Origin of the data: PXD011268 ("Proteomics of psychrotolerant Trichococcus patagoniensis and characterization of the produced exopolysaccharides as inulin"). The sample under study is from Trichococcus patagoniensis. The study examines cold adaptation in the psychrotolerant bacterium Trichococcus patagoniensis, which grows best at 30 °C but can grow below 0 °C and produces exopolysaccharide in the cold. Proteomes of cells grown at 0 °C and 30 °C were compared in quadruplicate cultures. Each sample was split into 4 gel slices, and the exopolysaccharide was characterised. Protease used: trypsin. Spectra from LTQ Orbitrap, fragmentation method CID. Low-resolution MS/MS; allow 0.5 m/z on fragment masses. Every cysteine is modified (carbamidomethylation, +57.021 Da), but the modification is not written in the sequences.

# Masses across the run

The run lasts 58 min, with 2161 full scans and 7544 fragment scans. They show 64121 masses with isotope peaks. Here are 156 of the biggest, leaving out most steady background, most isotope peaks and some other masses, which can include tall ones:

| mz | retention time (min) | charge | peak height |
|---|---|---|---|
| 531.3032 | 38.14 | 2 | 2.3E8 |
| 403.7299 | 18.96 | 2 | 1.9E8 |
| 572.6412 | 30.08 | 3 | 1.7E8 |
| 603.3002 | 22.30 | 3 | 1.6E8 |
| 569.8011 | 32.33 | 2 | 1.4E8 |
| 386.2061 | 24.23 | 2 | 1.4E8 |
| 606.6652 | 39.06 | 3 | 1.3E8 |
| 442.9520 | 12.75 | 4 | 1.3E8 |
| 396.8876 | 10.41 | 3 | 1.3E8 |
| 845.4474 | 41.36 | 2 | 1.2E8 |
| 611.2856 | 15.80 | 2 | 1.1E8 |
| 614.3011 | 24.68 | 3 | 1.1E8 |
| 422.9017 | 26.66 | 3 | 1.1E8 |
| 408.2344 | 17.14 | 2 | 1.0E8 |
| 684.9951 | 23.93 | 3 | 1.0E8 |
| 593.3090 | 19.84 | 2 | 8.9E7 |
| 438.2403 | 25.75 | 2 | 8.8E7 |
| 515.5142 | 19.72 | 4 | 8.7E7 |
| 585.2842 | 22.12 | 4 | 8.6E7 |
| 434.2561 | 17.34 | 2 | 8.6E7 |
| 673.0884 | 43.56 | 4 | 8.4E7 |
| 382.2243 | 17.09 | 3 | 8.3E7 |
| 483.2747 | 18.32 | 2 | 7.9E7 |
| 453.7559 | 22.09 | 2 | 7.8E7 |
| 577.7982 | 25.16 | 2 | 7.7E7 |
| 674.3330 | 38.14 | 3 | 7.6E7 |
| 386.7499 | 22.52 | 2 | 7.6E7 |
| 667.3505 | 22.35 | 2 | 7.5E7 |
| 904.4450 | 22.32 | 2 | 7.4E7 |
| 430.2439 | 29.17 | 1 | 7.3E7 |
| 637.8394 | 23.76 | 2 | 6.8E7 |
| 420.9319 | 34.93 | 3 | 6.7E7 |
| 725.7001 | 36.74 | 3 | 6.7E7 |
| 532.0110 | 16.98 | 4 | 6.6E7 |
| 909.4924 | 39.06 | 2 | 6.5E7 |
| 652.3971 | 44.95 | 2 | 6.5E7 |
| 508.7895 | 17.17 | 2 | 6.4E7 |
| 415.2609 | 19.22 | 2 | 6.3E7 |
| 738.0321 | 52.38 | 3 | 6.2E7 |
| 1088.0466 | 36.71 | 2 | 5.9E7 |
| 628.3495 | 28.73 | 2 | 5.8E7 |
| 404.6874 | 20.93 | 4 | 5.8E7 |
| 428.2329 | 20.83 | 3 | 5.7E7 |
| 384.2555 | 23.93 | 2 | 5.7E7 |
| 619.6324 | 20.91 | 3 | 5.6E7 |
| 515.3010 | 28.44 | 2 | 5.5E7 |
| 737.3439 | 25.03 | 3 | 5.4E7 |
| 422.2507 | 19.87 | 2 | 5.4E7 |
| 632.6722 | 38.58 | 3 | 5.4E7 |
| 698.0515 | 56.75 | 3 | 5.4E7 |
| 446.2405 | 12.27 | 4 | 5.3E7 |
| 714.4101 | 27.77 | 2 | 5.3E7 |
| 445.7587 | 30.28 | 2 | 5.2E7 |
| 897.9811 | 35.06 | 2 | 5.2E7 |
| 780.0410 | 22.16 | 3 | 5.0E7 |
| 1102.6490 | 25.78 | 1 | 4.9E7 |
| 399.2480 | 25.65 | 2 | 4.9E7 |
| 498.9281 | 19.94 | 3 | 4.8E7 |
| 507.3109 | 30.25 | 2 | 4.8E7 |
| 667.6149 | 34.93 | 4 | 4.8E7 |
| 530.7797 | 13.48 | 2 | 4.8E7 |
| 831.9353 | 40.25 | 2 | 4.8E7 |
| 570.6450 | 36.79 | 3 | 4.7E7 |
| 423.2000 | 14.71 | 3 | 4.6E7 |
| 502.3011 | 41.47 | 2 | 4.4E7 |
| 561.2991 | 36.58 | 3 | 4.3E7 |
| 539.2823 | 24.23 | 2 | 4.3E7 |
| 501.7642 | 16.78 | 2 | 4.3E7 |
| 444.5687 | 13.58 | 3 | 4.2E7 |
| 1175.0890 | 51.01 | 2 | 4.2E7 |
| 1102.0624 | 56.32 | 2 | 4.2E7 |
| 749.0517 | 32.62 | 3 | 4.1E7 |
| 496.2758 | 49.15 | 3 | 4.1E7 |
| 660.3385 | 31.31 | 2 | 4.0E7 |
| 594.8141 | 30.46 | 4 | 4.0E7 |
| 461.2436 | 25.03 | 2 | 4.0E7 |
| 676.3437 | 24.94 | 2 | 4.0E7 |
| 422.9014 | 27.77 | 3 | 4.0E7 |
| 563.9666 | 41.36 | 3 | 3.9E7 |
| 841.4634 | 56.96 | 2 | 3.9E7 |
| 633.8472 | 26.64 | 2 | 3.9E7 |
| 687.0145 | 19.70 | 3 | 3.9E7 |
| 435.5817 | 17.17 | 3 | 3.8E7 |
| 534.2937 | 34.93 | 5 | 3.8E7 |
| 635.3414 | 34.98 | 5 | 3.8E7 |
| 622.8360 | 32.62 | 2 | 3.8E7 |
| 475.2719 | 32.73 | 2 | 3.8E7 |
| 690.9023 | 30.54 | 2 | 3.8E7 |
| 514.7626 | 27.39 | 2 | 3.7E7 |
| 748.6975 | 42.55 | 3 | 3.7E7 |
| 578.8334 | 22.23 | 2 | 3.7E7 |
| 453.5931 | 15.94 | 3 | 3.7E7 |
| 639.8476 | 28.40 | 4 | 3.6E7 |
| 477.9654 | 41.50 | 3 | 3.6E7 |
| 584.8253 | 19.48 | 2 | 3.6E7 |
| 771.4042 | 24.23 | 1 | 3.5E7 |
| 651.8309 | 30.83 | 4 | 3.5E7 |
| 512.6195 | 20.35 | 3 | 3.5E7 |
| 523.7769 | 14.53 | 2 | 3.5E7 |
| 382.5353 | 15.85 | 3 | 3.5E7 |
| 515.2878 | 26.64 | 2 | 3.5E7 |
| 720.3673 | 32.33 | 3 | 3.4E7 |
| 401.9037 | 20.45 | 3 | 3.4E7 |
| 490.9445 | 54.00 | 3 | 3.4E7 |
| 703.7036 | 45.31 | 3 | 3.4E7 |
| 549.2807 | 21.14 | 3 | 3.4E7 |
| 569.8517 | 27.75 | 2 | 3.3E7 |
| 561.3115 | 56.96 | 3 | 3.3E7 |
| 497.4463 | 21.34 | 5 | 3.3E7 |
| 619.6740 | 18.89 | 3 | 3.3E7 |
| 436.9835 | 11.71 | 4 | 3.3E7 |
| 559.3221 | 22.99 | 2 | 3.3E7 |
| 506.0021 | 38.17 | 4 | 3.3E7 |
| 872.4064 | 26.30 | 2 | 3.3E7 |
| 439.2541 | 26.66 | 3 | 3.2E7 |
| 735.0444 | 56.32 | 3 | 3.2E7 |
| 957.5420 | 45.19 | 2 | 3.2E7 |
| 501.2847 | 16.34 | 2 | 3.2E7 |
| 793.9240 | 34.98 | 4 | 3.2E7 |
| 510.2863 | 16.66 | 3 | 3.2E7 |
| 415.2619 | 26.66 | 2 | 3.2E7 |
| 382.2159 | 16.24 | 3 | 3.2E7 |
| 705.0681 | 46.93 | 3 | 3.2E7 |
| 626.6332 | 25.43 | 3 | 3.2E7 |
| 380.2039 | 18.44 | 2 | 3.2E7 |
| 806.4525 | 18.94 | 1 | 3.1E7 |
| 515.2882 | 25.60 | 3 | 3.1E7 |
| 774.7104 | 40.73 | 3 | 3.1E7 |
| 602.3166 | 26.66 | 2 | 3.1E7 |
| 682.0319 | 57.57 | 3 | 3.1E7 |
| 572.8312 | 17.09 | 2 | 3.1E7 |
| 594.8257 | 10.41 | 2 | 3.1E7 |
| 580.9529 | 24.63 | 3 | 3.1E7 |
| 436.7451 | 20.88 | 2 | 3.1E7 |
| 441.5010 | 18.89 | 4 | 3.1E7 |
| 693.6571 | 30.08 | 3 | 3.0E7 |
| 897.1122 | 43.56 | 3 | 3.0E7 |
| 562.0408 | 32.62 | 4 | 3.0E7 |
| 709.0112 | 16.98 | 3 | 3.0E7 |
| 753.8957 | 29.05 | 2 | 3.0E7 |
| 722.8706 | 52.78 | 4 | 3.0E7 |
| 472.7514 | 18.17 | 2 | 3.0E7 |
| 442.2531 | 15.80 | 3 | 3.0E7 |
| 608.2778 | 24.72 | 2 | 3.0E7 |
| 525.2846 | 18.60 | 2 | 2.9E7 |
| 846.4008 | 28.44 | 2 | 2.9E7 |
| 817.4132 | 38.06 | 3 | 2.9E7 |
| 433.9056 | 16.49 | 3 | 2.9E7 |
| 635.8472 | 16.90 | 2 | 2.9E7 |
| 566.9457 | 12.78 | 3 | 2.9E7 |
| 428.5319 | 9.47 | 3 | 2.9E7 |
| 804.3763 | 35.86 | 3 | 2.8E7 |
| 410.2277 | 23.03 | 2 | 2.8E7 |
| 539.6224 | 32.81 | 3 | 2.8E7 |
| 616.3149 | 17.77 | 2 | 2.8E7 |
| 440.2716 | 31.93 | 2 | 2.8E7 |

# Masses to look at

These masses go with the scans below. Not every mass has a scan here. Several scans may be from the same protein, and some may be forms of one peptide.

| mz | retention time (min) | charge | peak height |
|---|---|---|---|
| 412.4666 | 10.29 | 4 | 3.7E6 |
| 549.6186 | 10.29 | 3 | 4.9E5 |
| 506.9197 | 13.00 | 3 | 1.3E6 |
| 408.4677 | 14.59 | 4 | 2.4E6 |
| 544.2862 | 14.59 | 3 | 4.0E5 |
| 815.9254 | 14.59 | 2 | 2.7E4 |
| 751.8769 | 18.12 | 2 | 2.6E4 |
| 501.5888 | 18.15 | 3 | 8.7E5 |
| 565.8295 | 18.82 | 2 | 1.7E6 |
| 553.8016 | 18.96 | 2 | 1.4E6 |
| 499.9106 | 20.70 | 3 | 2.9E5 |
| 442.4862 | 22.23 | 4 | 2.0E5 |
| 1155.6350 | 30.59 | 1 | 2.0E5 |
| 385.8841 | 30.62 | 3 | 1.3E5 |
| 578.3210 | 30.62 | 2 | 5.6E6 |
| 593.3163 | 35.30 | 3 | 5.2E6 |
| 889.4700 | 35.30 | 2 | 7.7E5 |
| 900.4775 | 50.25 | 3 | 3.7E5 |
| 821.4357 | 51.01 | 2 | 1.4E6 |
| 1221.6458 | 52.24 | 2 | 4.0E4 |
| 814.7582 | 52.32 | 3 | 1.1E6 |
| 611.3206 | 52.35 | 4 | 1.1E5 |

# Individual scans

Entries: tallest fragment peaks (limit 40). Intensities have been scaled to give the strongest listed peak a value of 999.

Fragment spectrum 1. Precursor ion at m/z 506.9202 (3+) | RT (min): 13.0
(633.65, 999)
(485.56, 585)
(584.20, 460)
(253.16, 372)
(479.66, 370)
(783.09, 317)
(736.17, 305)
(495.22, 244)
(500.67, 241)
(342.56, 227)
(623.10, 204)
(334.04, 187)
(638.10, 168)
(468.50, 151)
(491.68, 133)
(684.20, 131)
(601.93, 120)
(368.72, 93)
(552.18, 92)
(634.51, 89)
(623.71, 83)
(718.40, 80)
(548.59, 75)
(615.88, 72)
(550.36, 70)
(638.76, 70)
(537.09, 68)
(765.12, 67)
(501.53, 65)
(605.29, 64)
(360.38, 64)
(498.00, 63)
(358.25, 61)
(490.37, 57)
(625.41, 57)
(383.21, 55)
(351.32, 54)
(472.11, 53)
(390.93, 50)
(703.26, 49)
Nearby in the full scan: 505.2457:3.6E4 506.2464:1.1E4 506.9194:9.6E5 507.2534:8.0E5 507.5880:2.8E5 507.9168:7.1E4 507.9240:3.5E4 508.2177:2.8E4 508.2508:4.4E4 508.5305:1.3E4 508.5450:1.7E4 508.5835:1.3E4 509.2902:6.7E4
Annotation:
y3: 358.25
y4: 495.22
y5: 623.10
y6: 736.17
y6++: 368.72
y8++: 491.68
y10++: 584.20
y11++: 633.65
b2: 253.16
b5: 537.09
b6: 684.20
b6++: 342.56
b7: 783.09
b11++: 638.10
y5-H2O: 605.29
Top candidate: DHVANM[+15.9949]VLQHNPK [0.99]
Source protein: UDP-glucose 6-dehydrogenase (C8U37_10235, A0A2T5IQ34)

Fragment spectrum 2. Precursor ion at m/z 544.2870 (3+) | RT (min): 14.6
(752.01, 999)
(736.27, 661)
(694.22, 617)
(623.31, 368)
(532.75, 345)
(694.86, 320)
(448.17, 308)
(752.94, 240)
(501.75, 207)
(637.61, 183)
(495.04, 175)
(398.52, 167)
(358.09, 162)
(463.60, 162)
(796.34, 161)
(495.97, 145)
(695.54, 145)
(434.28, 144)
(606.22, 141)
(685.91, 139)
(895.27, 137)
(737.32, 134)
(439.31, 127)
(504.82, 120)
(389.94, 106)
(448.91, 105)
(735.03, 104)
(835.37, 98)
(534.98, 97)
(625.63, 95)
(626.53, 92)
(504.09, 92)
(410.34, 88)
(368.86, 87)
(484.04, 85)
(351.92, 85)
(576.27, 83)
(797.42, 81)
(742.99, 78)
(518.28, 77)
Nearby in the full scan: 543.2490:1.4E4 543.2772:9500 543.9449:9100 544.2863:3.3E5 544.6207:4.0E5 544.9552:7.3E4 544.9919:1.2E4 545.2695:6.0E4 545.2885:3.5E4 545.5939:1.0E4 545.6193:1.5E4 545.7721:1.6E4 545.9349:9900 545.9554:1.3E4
Relative to scan 1, the neutral mass is about 112.10 Da heavier. The peaks in common include scan 1's y3, y4, y5 and y6. Moved by the same mass, divided by the ion's charge: scan 1's b6 to 796.34 (b7 here), b6++ to 398.52 (b7++ here), b7 to 895.27 (b8 here).
Annotation:
y3: 358.09
y4: 495.04
y5: 623.31
y6: 736.27
y7: 835.37
y8++: 484.04
y10++: 576.27
y11++: 625.63
y13++: 752.01
y13+++: 501.75
b7: 796.34
b7++: 398.52
b8: 895.27
b8++: 448.17
b9++: 504.82
b11++: 637.61
y5-NH3: 606.22
b8-H2O++: 439.31
y12++ or b12++: 694.22
y6 13C: 737.32
b7 13C: 797.42
Top candidate: KDHVANMVLQHNPK [0.99]
Source protein: UDP-glucose 6-dehydrogenase (C8U37_10235, A0A2T5IQ34)

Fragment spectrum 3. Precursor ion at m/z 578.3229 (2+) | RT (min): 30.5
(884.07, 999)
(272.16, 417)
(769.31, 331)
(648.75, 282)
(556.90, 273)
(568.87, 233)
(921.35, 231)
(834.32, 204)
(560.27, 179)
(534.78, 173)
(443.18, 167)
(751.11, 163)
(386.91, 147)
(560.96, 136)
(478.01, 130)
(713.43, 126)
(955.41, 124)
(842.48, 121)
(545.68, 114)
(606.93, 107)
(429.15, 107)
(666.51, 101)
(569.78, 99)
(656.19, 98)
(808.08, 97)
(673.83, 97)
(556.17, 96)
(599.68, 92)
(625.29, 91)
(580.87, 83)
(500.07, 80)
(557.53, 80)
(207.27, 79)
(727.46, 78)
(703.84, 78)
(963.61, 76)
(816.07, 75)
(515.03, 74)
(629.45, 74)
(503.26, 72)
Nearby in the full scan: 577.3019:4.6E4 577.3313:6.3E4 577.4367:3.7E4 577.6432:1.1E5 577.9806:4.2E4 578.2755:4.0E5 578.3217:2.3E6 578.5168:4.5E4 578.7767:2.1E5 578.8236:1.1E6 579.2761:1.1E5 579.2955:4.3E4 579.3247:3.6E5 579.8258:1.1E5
Annotation:
y2: 272.16
y3: 386.91
y7: 713.43
y8: 842.48
y9: 955.41
y10++: 534.78
b4: 443.18
b8: 769.31
b9: 884.07
b10-H2O: 963.61
y4 or b5: 500.07
y6 or b7: 656.19
Top candidate: SIIEGVGLDPR [0.99]
Source protein: UDP-glucose 6-dehydrogenase (C8U37_10235, A0A2T5IQ34)

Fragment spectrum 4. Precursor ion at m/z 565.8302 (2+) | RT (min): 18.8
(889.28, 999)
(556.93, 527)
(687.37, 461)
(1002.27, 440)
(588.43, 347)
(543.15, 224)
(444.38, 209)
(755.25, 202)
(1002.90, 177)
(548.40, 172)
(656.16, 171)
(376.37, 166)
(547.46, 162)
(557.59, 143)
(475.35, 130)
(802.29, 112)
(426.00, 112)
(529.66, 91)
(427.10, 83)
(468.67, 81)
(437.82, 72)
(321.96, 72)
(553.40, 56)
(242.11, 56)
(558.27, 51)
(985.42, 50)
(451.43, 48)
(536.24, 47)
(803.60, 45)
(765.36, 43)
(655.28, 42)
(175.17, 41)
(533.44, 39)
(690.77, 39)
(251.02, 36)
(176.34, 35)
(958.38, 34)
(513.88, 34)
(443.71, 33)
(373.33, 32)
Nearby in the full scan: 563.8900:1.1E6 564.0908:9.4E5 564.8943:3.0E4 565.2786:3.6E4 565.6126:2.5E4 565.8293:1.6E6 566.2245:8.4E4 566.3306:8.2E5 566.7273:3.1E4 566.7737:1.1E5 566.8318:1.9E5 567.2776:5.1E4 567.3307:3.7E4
Annotation:
y1: 175.17
y3: 376.37
y4: 475.35
y5: 588.43
y6: 687.37
y7: 802.29
y8: 889.28
y9: 1002.27
b2: 242.11
b4: 444.38
b5: 543.15
b6: 656.16
b7: 755.25
y9-NH3: 985.42
b4-H2O: 426.00
parent-H2O++: 556.93
parent-NH3++: 557.59
Top candidate: KISDVIVSNR [0.99]
Source protein: UDP-glucose 6-dehydrogenase (C8U37_10235, A0A2T5IQ34)

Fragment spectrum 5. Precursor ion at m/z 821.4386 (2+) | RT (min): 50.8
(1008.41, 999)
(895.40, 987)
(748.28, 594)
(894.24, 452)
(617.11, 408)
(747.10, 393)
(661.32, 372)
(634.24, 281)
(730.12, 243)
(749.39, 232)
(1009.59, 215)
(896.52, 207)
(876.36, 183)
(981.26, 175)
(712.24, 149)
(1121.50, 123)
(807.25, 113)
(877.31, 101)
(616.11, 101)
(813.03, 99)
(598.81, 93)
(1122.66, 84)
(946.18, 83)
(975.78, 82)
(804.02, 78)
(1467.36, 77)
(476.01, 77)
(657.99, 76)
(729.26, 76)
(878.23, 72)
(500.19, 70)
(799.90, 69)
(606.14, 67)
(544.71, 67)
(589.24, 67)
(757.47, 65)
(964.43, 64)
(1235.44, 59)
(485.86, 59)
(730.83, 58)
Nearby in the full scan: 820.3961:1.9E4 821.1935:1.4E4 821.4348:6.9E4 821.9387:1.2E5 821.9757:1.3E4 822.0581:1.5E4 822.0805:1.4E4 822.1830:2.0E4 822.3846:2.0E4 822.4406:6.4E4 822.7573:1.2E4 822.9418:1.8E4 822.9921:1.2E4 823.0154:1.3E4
Annotation:
y5: 661.32
y6: 748.28
y7: 895.40
y8: 1008.41
y9: 1121.50
y10: 1235.44
b6: 634.24
b7: 747.10
b8: 894.24
b9: 981.26
y13-H2O++: 730.83
b6-H2O: 616.11
b6-NH3: 617.11
b7-H2O: 729.26
b8-H2O: 876.36
b9-NH3: 964.43
a6: 606.14
b7-NH3 or y6-H2O: 730.12
y6 13C: 749.39
y7 13C: 896.52
y8 13C: 1009.59
y9 13C: 1122.66
Top candidate: YGVSNIIFSPEFLR [0.99]
Source protein: UDP-glucose 6-dehydrogenase (C8U37_10235, A0A2T5IQ34)

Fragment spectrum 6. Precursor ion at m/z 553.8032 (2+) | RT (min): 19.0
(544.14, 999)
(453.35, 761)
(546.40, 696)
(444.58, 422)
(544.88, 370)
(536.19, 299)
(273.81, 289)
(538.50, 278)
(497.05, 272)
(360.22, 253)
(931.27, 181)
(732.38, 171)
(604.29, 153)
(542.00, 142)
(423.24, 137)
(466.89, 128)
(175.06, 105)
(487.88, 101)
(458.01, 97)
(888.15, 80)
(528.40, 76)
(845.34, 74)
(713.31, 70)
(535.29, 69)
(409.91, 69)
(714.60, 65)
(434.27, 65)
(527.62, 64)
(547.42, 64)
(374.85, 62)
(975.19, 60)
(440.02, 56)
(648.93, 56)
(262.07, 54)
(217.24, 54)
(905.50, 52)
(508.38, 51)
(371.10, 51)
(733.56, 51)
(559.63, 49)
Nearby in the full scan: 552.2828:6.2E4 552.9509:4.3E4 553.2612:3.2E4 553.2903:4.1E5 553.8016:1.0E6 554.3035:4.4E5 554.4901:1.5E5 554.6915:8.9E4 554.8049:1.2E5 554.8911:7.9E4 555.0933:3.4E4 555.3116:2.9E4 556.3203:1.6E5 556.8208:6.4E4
Annotation:
y3: 434.27
y5: 604.29
y6: 732.38
y7: 845.34
y7++: 423.24
b3: 262.07
b2 or y1: 175.06
y8++ or b9++: 466.89
parent-H2O++: 544.88
y6 13C: 733.56
Top candidate: SSSIQGIMKR [0.99]
Source protein: UDP-glucose 6-dehydrogenase (C8U37_10235, A0A2T5IQ34)

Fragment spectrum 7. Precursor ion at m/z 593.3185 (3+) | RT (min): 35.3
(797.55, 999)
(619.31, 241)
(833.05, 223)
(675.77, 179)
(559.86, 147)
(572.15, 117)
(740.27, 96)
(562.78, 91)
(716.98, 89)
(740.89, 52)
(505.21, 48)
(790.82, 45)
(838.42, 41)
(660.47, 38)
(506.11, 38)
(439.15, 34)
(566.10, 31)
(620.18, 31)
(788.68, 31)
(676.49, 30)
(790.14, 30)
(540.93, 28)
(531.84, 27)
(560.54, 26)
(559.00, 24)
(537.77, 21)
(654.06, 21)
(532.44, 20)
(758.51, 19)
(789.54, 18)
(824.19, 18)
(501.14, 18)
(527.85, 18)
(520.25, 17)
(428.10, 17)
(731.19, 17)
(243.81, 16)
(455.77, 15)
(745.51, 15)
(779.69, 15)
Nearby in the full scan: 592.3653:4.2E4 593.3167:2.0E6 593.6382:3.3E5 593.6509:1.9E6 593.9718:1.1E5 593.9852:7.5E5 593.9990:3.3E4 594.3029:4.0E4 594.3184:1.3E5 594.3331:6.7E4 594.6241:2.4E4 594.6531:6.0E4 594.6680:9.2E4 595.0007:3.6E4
Annotation:
y3: 439.15
y8++: 505.21
y9++: 562.78
y10++: 619.31
y11++: 675.77
y12++: 740.27
y13++: 797.55
y14++: 833.05
Top candidate: LANELLDVEDKVYTR [0.99]
Source protein: UDP-glucose 6-dehydrogenase (C8U37_10235, A0A2T5IQ34)

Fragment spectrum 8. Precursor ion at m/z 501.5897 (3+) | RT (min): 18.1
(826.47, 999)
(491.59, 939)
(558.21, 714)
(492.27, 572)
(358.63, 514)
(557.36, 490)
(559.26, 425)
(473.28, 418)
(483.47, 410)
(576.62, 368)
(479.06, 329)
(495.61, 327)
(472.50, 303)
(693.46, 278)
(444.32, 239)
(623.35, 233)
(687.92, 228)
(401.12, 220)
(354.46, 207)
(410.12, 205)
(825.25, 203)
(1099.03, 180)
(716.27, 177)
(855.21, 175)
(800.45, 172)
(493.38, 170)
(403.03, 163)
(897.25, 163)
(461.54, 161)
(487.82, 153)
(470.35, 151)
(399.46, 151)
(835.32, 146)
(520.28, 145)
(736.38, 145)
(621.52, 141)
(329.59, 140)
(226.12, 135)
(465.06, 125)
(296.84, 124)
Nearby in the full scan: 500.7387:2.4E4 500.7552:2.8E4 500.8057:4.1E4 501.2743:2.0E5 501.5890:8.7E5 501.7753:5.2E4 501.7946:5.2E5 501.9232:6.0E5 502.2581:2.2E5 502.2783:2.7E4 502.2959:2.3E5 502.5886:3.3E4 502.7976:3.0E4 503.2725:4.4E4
Against scan 1, the neutral mass is about 15.99 Da lighter. The peaks in common include that scan's y3, y4 and y5. Moved by the same mass, divided by the ion's charge: scan 1's y10++ to 576.62.
Annotation:
y3: 358.63
y4: 495.61
y5: 623.35
y10++: 576.62
b11-H2O++: 621.52
Top candidate: DHVANMVLQHNPK [0.99]
Source protein: UDP-glucose 6-dehydrogenase (C8U37_10235, A0A2T5IQ34)

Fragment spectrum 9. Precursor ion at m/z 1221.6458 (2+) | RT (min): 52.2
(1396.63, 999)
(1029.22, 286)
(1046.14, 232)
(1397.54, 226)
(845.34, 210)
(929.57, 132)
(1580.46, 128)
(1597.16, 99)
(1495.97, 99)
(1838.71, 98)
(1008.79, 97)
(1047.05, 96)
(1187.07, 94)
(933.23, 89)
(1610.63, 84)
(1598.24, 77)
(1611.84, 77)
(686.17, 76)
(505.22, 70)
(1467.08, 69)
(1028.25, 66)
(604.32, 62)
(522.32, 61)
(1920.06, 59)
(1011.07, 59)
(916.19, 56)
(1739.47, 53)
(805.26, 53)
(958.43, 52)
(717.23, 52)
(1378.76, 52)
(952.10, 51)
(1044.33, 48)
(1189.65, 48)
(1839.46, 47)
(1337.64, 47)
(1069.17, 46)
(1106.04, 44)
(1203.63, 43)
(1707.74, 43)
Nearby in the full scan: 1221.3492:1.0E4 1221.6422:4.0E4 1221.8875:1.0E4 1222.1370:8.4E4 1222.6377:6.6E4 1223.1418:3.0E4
Annotation:
y4: 505.22
y5: 604.32
y6: 717.23
y8: 845.34
y9: 958.43
y13: 1396.63
y14: 1495.97
y15: 1610.63
y17++: 952.10
y18++: 1008.79
y19++: 1044.33
b9: 1046.14
b17: 1838.71
y13-H2O: 1378.76
b5-H2O: 522.32
b6-NH3: 686.17
b8-H2O: 929.57
b9-H2O: 1028.25
b9-NH3: 1029.22
b16-H2O: 1707.74
b18-H2O: 1920.06
b9 13C: 1047.05
y13 13C: 1397.54
Top candidate: QLLANYEDVPNNLIGAIVESNR [0.99]
Source protein: UDP-glucose 6-dehydrogenase (C8U37_10235, A0A2T5IQ34)

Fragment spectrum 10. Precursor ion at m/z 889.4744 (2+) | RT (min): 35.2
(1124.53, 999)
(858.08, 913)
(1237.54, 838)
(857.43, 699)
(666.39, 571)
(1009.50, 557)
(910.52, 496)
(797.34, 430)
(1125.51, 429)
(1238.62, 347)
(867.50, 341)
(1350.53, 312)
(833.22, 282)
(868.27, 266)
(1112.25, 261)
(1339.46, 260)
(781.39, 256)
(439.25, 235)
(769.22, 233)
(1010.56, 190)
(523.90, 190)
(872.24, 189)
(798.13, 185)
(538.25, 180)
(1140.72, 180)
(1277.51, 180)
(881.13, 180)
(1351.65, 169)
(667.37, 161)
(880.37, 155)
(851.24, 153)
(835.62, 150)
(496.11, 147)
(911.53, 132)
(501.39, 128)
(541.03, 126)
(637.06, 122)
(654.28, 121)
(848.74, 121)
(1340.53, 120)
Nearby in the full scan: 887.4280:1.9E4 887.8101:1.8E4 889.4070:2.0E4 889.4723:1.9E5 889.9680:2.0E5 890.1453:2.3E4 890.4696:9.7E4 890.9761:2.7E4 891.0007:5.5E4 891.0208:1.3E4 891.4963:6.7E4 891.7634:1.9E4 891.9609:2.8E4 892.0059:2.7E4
Same neutral mass as scan 7, at another charge and at about the same time. Shared peaks include scan 7's y3, y13++ and y14++.
Annotation:
y3: 439.25
y4: 538.25
y5: 666.39
y6: 781.39
y7: 910.52
y8: 1009.50
y9: 1124.53
y10: 1237.54
y11: 1350.53
y13++: 797.34
y14++: 833.22
b5: 541.03
b6: 654.28
b7: 769.22
b12: 1339.46
parent-H2O++: 880.37
y5 13C: 667.37
y7 13C: 911.53
y8 13C: 1010.56
y9 13C: 1125.51
y10 13C: 1238.62
b12 13C: 1340.53
y11 13C: 1351.65
Top candidate: LANELLDVEDKVYTR [0.99]
Source protein: UDP-glucose 6-dehydrogenase (C8U37_10235, A0A2T5IQ34)

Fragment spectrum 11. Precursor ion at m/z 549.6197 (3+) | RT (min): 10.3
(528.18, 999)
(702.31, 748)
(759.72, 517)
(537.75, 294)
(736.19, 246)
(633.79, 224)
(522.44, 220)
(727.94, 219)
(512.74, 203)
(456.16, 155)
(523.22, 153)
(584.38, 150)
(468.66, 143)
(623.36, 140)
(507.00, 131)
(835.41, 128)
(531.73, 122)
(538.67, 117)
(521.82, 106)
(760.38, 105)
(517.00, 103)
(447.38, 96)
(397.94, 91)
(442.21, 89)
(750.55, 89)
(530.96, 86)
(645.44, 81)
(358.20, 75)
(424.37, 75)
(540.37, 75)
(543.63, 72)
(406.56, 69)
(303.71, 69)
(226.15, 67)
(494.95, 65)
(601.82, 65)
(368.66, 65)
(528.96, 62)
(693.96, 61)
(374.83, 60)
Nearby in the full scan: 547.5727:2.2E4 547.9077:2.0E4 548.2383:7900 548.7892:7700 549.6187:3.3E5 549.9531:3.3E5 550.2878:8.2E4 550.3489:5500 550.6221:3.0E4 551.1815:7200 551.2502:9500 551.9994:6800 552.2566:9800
Relative to scan 2, this peptide measures about 16.00 Da heavier. Recurring here: that scan's y3, y5, y6 and y7. Moved by the same mass, divided by the ion's charge: scan 2's b7++ to 406.56, b8++ to 456.16, b9++ to 512.74, b11++ to 645.44, y10++ to 584.38.
Annotation:
y3: 358.20
y5: 623.36
y6: 736.19
y6++: 368.66
y7: 835.41
y10++: 584.38
y11++: 633.79
y13++: 759.72
y13+++: 507.00
b7++: 406.56
b8++: 456.16
b9++: 512.74
b11++: 645.44
b8-H2O++: 447.38
y12+++ or b12+++: 468.66
y12++ or b12++: 702.31
parent-H2O+++: 543.63
Top candidate: KDHVANM[+15.9949]VLQHNPK [0.99]
Source protein: UDP-glucose 6-dehydrogenase (C8U37_10235, A0A2T5IQ34)

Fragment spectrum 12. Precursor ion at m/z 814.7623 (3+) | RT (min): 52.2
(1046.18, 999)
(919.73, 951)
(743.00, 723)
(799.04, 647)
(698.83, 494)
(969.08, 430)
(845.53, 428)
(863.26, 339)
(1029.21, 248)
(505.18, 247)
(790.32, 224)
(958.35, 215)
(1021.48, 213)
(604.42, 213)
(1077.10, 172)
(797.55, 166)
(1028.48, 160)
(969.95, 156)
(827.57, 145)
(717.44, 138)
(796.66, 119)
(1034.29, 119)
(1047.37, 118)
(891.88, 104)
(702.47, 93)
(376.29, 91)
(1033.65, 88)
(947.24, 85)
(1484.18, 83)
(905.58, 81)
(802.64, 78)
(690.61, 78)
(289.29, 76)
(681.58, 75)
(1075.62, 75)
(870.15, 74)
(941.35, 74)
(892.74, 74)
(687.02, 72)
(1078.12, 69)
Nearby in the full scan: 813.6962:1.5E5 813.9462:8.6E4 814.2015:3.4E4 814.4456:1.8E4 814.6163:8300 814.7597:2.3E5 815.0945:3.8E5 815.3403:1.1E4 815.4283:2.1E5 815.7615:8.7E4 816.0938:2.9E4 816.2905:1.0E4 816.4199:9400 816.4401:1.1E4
Same neutral mass as scan 9, in a different charge state and at about the same time. Shared peaks include that scan's y4, y5, y6, y8 and y9.
Annotation:
y2: 289.29
y3: 376.29
y4: 505.18
y5: 604.42
y6: 717.44
y8: 845.53
y9: 958.35
y13++: 698.83
b8: 947.24
b13++: 743.00
b14++: 799.04
b16++: 863.26
b17++: 919.73
b19++: 1034.29
y9-NH3: 941.35
b9-H2O: 1028.48
b14-H2O++: 790.32
y8-H2O or b15++: 827.57
Top candidate: QLLANYEDVPNNLIGAIVESNR [0.90]
Source protein: UDP-glucose 6-dehydrogenase (C8U37_10235, A0A2T5IQ34)

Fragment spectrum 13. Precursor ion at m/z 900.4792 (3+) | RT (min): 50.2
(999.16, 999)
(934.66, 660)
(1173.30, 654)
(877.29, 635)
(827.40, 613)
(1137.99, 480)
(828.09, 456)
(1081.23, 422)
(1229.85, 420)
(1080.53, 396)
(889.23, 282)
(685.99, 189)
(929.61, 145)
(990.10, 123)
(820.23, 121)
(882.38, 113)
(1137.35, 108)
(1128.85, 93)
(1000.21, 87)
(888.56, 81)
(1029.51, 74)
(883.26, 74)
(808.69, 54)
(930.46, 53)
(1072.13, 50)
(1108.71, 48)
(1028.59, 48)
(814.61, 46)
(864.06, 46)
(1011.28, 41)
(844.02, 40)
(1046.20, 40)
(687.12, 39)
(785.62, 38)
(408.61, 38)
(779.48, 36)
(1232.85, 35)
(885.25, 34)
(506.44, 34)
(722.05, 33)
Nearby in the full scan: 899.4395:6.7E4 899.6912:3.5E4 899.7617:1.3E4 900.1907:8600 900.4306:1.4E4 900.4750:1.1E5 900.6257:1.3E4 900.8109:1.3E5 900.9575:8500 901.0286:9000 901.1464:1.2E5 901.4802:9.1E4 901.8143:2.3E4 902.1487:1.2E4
Annotation:
y13++: 722.05
y15++: 827.40
y16++: 877.29
y17++: 934.66
y18++: 999.16
y19++: 1080.53
y20++: 1137.99
y21++: 1173.30
y22++: 1229.85
y22+++: 820.23
y18-H2O++: 990.10
y20-H2O++: 1128.85
b8-H2O: 929.61
b9-NH3: 1029.51
Top candidate: QLLANYEDVPNNLIGAIVESNRTR [0.90]
Source protein: UDP-glucose 6-dehydrogenase (C8U37_10235, A0A2T5IQ34)

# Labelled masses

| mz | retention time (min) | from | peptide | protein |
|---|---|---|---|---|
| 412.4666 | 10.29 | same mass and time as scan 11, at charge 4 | KDHVANM[+15.9949]VLQHNPK | UDP-glucose 6-dehydrogenase (A0A2T5IQ34) |
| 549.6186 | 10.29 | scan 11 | KDHVANM[+15.9949]VLQHNPK | UDP-glucose 6-dehydrogenase (A0A2T5IQ34) |
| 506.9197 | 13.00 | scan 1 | DHVANM[+15.9949]VLQHNPK | UDP-glucose 6-dehydrogenase (A0A2T5IQ34) |
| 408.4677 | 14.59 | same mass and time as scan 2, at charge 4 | KDHVANMVLQHNPK | UDP-glucose 6-dehydrogenase (A0A2T5IQ34) |
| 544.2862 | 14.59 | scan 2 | KDHVANMVLQHNPK | UDP-glucose 6-dehydrogenase (A0A2T5IQ34) |
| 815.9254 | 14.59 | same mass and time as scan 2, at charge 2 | KDHVANMVLQHNPK | UDP-glucose 6-dehydrogenase (A0A2T5IQ34) |
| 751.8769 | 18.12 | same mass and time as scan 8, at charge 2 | DHVANMVLQHNPK | UDP-glucose 6-dehydrogenase (A0A2T5IQ34) |
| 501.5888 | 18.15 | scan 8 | DHVANMVLQHNPK | UDP-glucose 6-dehydrogenase (A0A2T5IQ34) |
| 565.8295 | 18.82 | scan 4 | KISDVIVSNR | UDP-glucose 6-dehydrogenase (A0A2T5IQ34) |
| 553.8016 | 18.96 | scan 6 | SSSIQGIMKR | UDP-glucose 6-dehydrogenase (A0A2T5IQ34) |
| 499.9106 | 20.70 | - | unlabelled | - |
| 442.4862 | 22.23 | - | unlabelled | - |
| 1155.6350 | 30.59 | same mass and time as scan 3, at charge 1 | SIIEGVGLDPR | UDP-glucose 6-dehydrogenase (A0A2T5IQ34) |
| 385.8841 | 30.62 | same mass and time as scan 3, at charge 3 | SIIEGVGLDPR | UDP-glucose 6-dehydrogenase (A0A2T5IQ34) |
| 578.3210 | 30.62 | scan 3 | SIIEGVGLDPR | UDP-glucose 6-dehydrogenase (A0A2T5IQ34) |
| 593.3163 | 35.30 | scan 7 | LANELLDVEDKVYTR | UDP-glucose 6-dehydrogenase (A0A2T5IQ34) |
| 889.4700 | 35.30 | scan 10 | LANELLDVEDKVYTR | UDP-glucose 6-dehydrogenase (A0A2T5IQ34) |
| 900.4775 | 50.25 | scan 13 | QLLANYEDVPNNLIGAIVESNRTR | UDP-glucose 6-dehydrogenase (A0A2T5IQ34) |
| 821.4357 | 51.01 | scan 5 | YGVSNIIFSPEFLR | UDP-glucose 6-dehydrogenase (A0A2T5IQ34) |
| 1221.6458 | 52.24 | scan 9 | QLLANYEDVPNNLIGAIVESNR | UDP-glucose 6-dehydrogenase (A0A2T5IQ34) |
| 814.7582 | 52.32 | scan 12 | QLLANYEDVPNNLIGAIVESNR | UDP-glucose 6-dehydrogenase (A0A2T5IQ34) |
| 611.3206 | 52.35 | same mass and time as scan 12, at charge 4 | QLLANYEDVPNNLIGAIVESNR | UDP-glucose 6-dehydrogenase (A0A2T5IQ34) |

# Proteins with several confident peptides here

- Scans 1, 2, 3, 4, 5, 6, 7, 8, 9, 10, 11, 12 and 13: 9 peptides of UDP-glucose 6-dehydrogenase (C8U37_10235, A0A2T5IQ34). These scans cover residues 132-145, 228-238, 261-298, 316-325 and 359-383 of its 389 residues.